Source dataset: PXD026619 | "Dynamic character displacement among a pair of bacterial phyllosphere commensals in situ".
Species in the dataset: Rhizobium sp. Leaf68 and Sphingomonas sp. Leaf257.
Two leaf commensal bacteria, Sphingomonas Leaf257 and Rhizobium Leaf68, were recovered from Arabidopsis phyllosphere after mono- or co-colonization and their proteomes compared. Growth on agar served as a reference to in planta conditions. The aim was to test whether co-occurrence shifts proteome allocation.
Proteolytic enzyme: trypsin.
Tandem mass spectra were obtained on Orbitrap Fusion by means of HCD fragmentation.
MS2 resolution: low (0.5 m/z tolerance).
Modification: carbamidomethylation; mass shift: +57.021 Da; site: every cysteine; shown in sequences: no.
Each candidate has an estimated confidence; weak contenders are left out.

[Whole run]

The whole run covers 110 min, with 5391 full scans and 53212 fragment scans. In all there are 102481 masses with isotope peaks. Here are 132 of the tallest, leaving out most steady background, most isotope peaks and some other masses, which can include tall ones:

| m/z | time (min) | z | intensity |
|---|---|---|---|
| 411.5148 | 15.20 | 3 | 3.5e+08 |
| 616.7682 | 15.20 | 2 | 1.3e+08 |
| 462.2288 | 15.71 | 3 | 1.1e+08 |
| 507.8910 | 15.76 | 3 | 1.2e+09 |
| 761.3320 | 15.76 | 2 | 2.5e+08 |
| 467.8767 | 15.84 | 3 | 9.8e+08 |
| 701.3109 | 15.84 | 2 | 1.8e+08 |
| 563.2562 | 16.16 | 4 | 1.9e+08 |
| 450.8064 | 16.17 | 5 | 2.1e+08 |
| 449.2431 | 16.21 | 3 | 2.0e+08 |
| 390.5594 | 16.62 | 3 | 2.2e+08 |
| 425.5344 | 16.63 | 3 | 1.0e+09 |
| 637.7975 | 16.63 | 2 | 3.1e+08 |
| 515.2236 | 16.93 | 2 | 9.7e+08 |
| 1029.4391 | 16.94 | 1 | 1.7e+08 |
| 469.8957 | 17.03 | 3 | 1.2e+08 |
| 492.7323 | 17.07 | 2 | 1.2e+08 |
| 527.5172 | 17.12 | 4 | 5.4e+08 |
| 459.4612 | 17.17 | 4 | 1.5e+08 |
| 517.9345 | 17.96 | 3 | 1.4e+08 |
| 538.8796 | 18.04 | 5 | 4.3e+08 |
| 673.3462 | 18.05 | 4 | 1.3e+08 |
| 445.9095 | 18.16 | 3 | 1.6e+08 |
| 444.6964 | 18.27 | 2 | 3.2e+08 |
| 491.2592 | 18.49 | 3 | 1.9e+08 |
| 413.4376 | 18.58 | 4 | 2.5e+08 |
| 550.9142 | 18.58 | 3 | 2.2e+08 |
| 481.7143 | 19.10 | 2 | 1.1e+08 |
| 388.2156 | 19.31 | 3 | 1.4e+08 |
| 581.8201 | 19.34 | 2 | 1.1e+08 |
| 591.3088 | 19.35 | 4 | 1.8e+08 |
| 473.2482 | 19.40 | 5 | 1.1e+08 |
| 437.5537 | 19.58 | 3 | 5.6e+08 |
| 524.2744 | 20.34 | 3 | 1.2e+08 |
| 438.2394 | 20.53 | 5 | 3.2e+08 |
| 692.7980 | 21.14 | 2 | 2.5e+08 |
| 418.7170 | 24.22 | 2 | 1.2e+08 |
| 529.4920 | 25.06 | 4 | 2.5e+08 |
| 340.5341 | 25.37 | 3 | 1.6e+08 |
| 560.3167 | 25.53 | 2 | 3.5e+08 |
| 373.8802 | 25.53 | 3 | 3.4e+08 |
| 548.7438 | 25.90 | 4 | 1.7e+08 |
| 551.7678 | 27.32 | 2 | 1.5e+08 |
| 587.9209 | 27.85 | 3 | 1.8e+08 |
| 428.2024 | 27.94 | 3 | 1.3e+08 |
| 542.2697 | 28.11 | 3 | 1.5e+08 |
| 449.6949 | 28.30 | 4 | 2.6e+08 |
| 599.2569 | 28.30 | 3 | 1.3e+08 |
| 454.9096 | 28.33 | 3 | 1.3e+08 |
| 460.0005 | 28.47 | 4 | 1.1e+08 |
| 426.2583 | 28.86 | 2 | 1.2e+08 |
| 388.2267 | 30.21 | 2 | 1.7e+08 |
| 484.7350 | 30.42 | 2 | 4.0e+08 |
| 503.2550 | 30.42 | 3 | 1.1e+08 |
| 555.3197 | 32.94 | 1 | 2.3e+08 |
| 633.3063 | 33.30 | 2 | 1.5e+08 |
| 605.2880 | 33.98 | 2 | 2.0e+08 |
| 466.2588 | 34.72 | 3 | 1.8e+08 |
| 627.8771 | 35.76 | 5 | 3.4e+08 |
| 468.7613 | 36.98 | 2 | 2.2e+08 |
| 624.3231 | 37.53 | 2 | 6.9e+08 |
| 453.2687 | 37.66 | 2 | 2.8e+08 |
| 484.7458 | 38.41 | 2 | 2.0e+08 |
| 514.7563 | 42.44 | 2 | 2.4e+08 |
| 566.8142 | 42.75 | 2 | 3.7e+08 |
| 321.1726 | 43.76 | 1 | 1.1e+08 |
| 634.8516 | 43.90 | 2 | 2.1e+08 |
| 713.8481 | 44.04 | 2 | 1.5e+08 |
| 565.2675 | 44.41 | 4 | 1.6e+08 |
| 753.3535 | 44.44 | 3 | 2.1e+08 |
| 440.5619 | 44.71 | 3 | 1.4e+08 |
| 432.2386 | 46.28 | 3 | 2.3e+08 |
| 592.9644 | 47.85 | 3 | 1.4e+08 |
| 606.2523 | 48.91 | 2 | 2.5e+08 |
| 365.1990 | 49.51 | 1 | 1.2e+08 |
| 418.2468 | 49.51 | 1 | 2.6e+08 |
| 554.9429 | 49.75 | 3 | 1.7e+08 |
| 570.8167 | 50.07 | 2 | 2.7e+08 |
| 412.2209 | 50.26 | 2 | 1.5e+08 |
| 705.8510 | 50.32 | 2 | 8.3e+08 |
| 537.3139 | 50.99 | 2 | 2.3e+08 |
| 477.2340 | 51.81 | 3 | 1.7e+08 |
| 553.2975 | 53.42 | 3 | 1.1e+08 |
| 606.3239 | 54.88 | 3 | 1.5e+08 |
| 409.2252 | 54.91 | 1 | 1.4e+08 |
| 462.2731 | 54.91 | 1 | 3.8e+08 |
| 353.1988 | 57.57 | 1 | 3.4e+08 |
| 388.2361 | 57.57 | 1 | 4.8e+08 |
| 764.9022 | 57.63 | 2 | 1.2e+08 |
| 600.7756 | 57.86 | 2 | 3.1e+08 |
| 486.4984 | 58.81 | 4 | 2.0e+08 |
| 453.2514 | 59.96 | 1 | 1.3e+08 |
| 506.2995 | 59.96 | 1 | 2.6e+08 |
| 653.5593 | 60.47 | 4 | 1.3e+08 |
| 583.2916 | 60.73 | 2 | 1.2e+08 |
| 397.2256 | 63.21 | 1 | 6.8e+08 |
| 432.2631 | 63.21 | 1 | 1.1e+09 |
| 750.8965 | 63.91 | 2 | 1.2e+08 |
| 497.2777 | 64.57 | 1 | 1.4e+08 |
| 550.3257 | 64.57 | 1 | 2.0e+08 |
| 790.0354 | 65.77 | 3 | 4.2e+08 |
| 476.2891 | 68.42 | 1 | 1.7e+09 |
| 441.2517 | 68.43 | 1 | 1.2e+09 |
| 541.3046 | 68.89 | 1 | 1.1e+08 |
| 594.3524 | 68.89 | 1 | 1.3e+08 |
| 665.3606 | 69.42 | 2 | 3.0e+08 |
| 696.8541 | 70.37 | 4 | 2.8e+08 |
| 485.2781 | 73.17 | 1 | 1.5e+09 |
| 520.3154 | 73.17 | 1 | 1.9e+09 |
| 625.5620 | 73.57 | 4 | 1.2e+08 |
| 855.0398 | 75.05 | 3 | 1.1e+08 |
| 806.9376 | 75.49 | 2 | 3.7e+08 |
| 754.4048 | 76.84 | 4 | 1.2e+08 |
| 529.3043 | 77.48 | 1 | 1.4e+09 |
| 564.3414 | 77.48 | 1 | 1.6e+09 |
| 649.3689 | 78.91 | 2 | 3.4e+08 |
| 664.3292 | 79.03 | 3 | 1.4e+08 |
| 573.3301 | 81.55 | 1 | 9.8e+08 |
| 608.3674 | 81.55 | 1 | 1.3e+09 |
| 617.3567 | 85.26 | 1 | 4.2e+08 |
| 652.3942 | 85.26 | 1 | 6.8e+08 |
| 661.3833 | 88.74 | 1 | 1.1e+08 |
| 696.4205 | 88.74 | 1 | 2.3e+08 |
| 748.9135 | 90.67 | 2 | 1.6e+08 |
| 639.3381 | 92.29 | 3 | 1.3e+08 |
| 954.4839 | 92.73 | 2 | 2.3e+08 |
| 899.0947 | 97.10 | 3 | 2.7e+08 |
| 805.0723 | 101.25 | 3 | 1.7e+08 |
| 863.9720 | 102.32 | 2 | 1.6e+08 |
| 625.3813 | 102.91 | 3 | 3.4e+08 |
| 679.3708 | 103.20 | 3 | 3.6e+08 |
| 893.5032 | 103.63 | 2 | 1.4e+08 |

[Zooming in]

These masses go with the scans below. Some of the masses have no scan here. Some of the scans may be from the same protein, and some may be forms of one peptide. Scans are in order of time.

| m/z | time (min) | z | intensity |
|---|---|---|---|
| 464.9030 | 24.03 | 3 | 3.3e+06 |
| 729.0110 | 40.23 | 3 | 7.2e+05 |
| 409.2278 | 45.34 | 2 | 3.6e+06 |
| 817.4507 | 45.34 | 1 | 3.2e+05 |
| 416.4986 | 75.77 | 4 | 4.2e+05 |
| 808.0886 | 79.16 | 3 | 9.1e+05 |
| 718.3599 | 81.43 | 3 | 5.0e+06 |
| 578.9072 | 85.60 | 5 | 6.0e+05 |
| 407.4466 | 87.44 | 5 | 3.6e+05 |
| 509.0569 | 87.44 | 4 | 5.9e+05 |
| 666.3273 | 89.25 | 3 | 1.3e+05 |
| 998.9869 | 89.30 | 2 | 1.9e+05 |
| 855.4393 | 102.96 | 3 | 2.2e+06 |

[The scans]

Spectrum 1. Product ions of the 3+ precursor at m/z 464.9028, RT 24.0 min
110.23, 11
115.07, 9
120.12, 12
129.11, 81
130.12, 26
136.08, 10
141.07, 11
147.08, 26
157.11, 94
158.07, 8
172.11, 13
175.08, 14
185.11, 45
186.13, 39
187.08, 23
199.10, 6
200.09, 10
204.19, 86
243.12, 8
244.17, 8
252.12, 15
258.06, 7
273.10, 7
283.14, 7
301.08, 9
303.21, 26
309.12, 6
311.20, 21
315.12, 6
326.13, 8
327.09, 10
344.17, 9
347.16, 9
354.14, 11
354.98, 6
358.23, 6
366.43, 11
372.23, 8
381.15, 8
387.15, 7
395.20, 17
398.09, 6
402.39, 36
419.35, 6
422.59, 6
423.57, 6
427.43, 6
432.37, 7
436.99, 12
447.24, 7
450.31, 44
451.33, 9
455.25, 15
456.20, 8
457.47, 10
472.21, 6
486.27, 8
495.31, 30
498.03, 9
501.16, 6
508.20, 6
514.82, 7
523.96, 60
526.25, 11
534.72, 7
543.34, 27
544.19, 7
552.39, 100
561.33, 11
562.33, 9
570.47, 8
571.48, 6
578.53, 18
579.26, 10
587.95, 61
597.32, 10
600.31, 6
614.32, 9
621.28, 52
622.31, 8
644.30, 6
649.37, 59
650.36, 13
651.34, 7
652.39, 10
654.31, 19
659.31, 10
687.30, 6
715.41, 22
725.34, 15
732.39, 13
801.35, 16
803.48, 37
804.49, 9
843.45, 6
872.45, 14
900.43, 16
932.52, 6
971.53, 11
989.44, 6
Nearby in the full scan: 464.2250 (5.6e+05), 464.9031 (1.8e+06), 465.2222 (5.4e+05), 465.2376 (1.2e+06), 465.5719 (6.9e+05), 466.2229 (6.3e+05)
Marked peaks: no ion series assigned
Candidates, best first: no reliable match

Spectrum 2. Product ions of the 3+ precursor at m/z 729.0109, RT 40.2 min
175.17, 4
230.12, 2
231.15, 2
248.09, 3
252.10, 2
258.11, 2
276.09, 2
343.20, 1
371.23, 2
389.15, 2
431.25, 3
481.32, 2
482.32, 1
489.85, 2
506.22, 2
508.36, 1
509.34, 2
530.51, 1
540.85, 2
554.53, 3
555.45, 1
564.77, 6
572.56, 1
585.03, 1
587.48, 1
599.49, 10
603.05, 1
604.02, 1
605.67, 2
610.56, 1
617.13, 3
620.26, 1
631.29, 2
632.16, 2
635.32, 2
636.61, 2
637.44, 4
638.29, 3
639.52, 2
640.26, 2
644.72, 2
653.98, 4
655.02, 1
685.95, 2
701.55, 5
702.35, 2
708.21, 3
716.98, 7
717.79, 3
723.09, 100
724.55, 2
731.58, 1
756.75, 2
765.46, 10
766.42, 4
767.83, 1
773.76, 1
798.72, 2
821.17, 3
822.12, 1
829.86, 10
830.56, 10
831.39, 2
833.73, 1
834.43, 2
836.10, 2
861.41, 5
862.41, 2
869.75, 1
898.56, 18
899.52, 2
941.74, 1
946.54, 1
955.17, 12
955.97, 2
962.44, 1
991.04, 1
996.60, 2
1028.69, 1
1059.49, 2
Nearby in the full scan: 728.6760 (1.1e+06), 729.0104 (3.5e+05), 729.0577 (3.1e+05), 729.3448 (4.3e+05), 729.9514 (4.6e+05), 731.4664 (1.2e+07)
Marked peaks: 175.17: y1, 635.32: y5, 861.41: y7, 431.25: y7^2, 1059.49: y9, 701.55: y12^2, 829.86: y14^2, 898.56: y15^2, 599.49: y15^3, 955.17: y16^2, 258.11: b2-18, 371.23: b3-18, 248.09: a2, 765.46: y13^2 or b6-18, 723.09: parent-18^3, 862.41: y7+i
Candidates, best first:
#1 QFLHEQGREPTPEEMAER via the M+1 peak	99%
From: RNA polymerase sigma factor RpoD (rpoD, A0A147J5I8, Sphingomonas sanguinis)

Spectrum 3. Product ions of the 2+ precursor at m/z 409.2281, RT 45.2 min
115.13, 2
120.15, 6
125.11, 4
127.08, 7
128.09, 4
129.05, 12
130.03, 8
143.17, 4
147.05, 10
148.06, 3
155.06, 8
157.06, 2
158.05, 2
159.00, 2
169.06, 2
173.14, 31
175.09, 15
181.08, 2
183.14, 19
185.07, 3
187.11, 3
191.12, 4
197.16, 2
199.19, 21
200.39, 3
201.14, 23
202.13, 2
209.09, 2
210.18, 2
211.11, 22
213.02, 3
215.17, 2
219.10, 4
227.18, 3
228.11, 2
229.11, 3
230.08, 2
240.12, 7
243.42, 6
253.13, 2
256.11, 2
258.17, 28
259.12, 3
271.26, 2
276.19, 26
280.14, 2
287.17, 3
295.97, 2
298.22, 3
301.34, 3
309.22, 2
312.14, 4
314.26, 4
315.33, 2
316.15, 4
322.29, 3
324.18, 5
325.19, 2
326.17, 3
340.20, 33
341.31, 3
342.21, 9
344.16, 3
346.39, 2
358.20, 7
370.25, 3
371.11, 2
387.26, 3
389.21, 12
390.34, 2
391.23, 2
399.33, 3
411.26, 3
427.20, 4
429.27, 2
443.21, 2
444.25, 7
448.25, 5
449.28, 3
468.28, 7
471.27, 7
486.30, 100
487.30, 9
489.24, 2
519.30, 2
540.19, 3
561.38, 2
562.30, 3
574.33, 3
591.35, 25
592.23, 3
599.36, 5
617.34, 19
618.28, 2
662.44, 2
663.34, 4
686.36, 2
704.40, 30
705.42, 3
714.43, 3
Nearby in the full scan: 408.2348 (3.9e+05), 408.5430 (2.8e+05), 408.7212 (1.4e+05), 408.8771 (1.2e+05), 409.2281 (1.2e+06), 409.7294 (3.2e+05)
Marked peaks: 147.05: y1, 276.19: y2, 389.21: y3, 486.30: y4, 617.34: y5, 704.40: y6, 201.14: b2, 429.27: b4, 129.05: y1-18, 258.17: y2-18, 468.28: y4-18, 599.36: y5-18, 686.36: y6-18, 183.14: b2-18, 314.26: b3-18, 411.26: b4-18, 173.14: a2, 390.34: y3+i, 487.30: y4+i, 618.28: y5+i, 705.42: y6+i
Candidates, best first:
#1 LSMPLEK	99%
From: RNA polymerase sigma factor RpoD (rpoD, A0A147J5I8, Sphingomonas sanguinis)

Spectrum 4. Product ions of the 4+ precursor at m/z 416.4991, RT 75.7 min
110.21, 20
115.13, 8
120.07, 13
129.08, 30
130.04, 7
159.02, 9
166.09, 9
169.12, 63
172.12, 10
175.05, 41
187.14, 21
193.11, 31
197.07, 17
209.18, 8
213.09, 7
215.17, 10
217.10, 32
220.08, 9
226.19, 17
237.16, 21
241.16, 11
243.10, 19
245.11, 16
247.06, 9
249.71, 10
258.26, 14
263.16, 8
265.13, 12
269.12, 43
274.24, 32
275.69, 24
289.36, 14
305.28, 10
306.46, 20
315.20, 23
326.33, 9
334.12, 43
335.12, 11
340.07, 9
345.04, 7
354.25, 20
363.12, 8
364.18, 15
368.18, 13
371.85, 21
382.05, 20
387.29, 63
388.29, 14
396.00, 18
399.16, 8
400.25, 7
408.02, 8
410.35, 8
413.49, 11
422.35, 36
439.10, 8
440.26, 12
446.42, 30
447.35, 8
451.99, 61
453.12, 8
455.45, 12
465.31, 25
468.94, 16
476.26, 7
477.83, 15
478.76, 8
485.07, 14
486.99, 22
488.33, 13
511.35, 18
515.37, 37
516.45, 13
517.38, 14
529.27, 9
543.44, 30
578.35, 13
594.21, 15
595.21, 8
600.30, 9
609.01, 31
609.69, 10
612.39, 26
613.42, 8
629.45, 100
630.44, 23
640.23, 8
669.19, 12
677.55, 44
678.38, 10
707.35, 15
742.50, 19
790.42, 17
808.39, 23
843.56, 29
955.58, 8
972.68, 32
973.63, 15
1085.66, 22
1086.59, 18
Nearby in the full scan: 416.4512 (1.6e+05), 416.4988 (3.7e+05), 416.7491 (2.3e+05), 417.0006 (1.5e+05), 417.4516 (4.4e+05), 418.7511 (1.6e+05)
Marked peaks: 175.05: y1, 274.24: y2, 387.29: y3, 515.37: y4, 629.45: y5, 742.50: y6, 843.56: y7, 422.35: y7^2, 972.68: y8, 486.99: y8^2, 1085.66: y9, 543.44: y9^2, 609.01: y10^2, 677.55: y11^2, 451.99: y11^3, 578.35: b5, 612.39: y5-17, 955.58: y8-17, 193.11: b2-18, 110.21: immonium H, 388.29: y3+i, 516.45: y4+i, 613.42: y5-17+i, 630.44: y5+i, 973.63: y8+i, 1086.59: y9+i
Candidates, best first:
#1 IPVHMIETINKLVR	70%
#2 IPVHMIETINKIVR	25%
I/L variants: identical fragment masses.
From: RNA polymerase sigma factor RpoD (rpoD, A0A147J5I8, Sphingomonas sanguinis)

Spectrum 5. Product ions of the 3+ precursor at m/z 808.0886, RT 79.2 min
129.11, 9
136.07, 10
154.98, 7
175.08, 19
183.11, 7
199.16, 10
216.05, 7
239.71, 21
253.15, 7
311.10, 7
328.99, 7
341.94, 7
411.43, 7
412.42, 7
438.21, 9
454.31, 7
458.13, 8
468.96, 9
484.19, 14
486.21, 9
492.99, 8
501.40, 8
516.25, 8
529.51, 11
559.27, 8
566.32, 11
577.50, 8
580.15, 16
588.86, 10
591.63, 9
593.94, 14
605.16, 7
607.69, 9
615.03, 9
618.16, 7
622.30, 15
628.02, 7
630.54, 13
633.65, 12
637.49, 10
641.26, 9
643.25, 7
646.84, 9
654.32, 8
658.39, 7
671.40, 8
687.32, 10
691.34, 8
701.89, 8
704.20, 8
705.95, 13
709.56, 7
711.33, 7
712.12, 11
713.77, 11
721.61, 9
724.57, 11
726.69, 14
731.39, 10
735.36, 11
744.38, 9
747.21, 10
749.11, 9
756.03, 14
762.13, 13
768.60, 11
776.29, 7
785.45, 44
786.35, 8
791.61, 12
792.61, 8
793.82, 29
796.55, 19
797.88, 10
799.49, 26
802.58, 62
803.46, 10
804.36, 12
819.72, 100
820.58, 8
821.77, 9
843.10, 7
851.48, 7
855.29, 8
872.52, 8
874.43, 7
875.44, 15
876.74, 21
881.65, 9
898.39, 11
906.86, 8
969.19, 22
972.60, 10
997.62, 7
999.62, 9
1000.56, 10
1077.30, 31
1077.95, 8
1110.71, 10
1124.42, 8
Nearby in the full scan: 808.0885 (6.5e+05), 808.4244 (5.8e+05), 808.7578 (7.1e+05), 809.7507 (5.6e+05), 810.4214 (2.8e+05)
Marked peaks: 175.08: y1, 411.43: y6^2, 591.63: y10^2, 819.72: y14^2, 969.19: y17^2, 1077.30: y19^2, 486.21: b4, 785.45: b7, 898.39: b8, 804.36: y6-17, 874.43: y7-18, 875.44: y7-17, 253.15: b2-17, 786.35: b7+i
Candidates, best first:
#1 IRSEIADISQQTGMALTEFRR	99%
From: RNA polymerase sigma factor RpoD (rpoD, A0A147J5I8, Sphingomonas sanguinis)

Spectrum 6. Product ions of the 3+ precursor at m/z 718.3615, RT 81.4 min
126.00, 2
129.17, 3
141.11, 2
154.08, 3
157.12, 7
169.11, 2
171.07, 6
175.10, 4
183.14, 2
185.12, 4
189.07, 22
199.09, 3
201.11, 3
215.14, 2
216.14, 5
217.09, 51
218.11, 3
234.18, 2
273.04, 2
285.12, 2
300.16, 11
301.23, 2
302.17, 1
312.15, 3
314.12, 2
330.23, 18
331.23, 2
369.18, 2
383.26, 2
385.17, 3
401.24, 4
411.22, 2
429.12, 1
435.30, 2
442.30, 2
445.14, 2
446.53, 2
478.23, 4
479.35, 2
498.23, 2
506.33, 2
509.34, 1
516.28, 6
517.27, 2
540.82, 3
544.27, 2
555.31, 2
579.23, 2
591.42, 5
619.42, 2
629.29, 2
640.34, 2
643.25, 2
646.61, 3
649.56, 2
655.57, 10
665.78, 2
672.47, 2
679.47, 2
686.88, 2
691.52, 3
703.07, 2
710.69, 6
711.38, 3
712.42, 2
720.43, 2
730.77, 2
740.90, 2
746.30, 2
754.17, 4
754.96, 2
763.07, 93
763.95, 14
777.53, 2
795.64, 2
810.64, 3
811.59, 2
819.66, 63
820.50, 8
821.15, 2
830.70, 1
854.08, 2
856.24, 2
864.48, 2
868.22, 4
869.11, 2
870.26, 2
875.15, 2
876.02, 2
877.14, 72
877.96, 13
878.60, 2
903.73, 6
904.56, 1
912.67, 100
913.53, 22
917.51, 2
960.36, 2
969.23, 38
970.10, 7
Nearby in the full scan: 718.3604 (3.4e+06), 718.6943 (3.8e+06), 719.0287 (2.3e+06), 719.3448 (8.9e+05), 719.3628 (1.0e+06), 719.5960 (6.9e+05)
Against scan 5, the neutral mass is about 269.18 Da lighter. Recurring here: that scan's y1, y10^2, y14^2 and y17^2. Shifted by that mass: that scan's b4 to 217.09 (b2 here), b7 to 516.28 (b5 here).
Marked peaks: 175.10: y1, 591.42: y10^2, 655.57: y11^2, 763.07: y13^2, 819.66: y14^2, 877.14: y15^2, 912.67: y16^2, 969.23: y17^2, 217.09: b2, 330.23: b3, 401.24: b4, 516.28: b5, 199.09: b2-18, 312.15: b3-18, 498.23: b5-18, 189.07: a2, 517.27: b5+i
Candidates, best first:
#1 SEIADISQQTGMALTEFRR	99%
From: RNA polymerase sigma factor RpoD (rpoD, A0A147J5I8, Sphingomonas sanguinis)

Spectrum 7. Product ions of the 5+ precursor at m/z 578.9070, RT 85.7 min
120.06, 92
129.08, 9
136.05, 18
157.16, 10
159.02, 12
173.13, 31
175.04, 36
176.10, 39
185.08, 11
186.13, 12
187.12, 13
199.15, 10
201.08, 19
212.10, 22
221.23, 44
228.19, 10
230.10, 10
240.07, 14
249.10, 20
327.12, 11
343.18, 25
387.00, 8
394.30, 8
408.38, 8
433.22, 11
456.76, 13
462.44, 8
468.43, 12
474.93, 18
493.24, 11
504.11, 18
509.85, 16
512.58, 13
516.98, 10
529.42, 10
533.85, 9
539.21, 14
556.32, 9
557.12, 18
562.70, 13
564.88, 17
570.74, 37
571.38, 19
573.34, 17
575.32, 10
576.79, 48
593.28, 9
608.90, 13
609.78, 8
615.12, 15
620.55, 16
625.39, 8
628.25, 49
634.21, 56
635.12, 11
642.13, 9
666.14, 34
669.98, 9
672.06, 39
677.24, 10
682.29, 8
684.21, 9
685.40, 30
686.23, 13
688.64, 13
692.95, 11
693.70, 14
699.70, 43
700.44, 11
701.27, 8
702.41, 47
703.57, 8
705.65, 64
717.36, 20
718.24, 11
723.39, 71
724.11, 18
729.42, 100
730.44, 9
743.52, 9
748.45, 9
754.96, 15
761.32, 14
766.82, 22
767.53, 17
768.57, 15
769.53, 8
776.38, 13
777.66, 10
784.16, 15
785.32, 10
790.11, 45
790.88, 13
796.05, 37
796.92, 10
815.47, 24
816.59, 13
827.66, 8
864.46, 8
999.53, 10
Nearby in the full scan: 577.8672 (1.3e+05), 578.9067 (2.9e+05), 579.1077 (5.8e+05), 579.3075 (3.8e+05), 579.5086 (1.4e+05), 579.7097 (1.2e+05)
Marked peaks: no ion series assigned
Candidates, best first: none found

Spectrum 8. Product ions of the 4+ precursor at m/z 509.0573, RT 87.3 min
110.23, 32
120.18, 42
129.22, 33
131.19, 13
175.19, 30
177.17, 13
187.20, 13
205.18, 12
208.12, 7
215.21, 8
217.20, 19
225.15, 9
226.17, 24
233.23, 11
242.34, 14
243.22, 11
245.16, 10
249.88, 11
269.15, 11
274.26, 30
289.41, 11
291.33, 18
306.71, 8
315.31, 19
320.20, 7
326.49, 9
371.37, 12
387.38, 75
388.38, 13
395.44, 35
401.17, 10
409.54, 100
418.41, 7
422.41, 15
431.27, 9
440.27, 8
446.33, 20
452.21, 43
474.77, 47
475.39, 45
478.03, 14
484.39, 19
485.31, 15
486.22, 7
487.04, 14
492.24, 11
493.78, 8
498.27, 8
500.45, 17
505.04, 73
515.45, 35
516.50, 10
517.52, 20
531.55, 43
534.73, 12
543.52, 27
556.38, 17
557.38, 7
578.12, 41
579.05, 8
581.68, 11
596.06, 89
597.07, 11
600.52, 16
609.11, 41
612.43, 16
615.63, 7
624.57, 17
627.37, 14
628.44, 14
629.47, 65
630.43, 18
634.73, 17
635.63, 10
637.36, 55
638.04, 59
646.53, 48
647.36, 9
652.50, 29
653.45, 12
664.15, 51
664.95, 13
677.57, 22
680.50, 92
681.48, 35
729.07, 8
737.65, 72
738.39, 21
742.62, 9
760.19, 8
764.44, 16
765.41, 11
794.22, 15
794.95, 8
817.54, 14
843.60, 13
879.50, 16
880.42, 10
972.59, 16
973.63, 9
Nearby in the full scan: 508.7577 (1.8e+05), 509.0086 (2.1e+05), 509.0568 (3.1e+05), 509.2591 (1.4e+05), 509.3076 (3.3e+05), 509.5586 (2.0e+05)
Marked peaks: 175.19: y1, 274.26: y2, 387.38: y3, 515.45: y4, 629.47: y5, 742.62: y6, 843.60: y7, 972.59: y8, 487.04: y8^2, 543.52: y9^2, 609.11: y10^2, 677.57: y11^2, 452.21: y11^3, 215.21: b2, 371.37: b3, 484.39: b4, 291.33: b5^2, 680.50: b6, 817.54: b7, 409.54: b7^2, 474.77: b8^2, 531.55: b9^2, 596.06: b10^2, 646.53: b11^2, 760.19: b13^2, 612.43: y5-17, 187.20: a2, 652.50: a6, 110.23: immonium H, 388.38: y3+i, 516.50: y4+i, 630.43: y5+i, 681.48: b6+i, 973.63: y8+i
Candidates, best first:
#1 TIRIPVHMIETINKLVR	70%
#2 TIRIPVHMIETINKIVR	25%
I/L variants: identical fragment masses.
From: RNA polymerase sigma factor RpoD (rpoD, A0A147J5I8, Sphingomonas sanguinis)

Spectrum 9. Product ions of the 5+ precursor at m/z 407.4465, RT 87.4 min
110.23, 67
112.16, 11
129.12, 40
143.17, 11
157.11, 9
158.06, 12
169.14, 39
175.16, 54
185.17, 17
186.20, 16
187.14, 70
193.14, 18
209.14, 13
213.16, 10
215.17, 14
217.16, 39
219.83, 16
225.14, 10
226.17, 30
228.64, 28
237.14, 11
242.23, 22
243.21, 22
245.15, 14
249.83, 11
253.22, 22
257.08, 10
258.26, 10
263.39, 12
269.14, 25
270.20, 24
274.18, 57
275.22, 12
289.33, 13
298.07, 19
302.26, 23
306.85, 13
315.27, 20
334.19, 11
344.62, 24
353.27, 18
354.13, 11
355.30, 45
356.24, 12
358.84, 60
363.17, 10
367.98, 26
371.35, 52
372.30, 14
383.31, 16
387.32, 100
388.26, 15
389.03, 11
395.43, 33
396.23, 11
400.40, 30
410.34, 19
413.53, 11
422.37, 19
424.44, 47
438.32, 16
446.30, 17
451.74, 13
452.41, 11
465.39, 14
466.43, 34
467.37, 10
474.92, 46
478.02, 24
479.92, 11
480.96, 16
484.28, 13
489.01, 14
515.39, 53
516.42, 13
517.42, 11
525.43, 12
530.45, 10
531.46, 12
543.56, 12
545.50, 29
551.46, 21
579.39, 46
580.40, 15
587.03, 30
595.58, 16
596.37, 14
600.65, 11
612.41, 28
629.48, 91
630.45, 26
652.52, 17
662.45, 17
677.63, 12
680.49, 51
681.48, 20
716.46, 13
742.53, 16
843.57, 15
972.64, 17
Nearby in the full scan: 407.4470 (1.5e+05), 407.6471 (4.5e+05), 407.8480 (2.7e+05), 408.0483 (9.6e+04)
Marked peaks: 175.16: y1, 274.18: y2, 387.32: y3, 515.39: y4, 629.48: y5, 742.53: y6, 843.57: y7, 972.64: y8, 543.56: y9^2, 677.63: y11^2, 215.17: b2, 371.35: b3, 484.28: b4, 680.49: b6, 474.92: b8^2, 531.46: b9^2, 157.11: y1-18, 612.41: y5-17, 353.27: b3-18, 662.45: b6-18, 187.14: a2, 652.52: a6, 110.23: immonium H, 372.30: b3+i, 388.26: y3+i, 516.42: y4+i, 630.45: y5+i, 681.48: b6+i
Candidates, best first:
#1 TIRIPVHMIETINKLVR	70%
#2 TIRIPVHMIETINKIVR	25%
I/L variants: identical fragment masses.
From: RNA polymerase sigma factor RpoD (rpoD, A0A147J5I8, Sphingomonas sanguinis)

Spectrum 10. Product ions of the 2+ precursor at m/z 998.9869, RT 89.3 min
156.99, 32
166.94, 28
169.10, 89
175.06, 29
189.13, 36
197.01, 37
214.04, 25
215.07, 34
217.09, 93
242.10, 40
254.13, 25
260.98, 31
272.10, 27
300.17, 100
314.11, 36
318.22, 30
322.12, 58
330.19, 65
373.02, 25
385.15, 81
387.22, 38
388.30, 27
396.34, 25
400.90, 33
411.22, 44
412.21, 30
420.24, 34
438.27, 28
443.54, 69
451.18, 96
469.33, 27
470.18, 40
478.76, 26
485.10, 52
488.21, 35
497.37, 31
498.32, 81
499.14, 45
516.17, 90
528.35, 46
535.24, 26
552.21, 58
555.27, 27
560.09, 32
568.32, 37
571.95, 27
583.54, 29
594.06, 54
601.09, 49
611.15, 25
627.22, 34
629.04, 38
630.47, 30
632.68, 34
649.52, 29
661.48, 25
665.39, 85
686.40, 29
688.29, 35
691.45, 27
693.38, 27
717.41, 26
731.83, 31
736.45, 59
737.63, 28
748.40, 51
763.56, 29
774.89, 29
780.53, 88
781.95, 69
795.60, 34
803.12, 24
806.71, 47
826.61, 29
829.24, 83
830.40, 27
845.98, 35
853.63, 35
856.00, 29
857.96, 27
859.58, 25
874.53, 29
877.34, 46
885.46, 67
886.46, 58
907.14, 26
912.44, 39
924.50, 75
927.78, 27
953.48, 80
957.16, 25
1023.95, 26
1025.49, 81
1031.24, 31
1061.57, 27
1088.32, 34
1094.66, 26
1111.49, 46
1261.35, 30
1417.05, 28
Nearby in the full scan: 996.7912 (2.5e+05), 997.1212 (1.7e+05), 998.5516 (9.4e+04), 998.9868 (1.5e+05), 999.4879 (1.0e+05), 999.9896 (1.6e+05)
Relative to scan 6, the neutral mass is about 156.10 Da lighter. Recurring here: scan 6's b2, b3, b5 and y1.
Marked peaks: 175.06: y1, 322.12: y2, 451.18: y3, 552.21: y4, 665.39: y5, 736.45: y6, 924.50: y8, 1025.49: y9, 217.09: b2, 330.19: b3, 516.17: b5, 535.24: y4-17, 189.13: a2, 737.63: y6+i
Candidates, best first:
#1 SEIADISQQTGMALTEFR	99%
From: RNA polymerase sigma factor RpoD (rpoD, A0A147J5I8, Sphingomonas sanguinis)

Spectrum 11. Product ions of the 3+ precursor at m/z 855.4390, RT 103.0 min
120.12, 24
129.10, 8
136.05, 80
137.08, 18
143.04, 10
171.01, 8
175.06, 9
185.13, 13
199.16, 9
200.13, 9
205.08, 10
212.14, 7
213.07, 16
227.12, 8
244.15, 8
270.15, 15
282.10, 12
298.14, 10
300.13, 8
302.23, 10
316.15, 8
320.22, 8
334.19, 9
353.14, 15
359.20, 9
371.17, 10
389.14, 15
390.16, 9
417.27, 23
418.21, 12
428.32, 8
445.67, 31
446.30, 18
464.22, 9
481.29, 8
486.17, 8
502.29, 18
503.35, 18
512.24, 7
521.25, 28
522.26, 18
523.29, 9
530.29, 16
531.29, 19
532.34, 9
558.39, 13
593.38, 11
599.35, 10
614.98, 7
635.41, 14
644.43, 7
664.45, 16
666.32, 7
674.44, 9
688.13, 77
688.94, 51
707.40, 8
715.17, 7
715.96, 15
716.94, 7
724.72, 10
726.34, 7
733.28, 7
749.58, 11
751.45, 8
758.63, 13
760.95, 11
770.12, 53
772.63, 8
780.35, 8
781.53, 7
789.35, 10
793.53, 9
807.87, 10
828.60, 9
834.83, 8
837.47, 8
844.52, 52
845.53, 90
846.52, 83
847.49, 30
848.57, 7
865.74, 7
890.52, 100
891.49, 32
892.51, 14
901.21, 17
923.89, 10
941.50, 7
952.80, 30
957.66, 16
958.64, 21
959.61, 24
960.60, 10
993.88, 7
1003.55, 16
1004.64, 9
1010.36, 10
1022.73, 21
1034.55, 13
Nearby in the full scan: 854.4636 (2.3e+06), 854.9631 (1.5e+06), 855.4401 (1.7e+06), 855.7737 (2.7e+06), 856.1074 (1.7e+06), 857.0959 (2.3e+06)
Marked peaks: no ion series assigned
Candidates, best first: no confident match

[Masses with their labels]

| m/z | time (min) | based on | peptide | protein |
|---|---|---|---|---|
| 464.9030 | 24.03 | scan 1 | not assigned | - |
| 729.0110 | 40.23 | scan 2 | QFLHEQGREPTPEEMAER via the M+1 peak | rpoD |
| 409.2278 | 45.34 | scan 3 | LSMPLEK | rpoD |
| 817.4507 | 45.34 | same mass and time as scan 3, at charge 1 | LSMPLEK | rpoD |
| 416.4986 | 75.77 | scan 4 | IPVHMIETINKLVR (I or L uncertain) | rpoD |
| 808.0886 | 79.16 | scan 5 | IRSEIADISQQTGMALTEFRR | rpoD |
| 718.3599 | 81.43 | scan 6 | SEIADISQQTGMALTEFRR | rpoD |
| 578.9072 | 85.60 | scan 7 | not assigned | - |
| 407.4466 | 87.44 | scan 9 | TIRIPVHMIETINKLVR (I or L uncertain) | rpoD |
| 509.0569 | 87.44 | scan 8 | TIRIPVHMIETINKLVR (I or L uncertain) | rpoD |
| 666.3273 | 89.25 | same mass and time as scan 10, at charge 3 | SEIADISQQTGMALTEFR | rpoD |
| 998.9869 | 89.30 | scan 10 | SEIADISQQTGMALTEFR | rpoD |
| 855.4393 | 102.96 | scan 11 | not assigned | - |

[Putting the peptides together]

- Scans 2, 3, 4, 5, 6, 8, 9 and 10: 7 peptides of RNA polymerase sigma factor RpoD (rpoD, A0A147J5I8, Sphingomonas sanguinis). These scans cover residues 403-423, 512-528 and 532-556 of its 676 residues.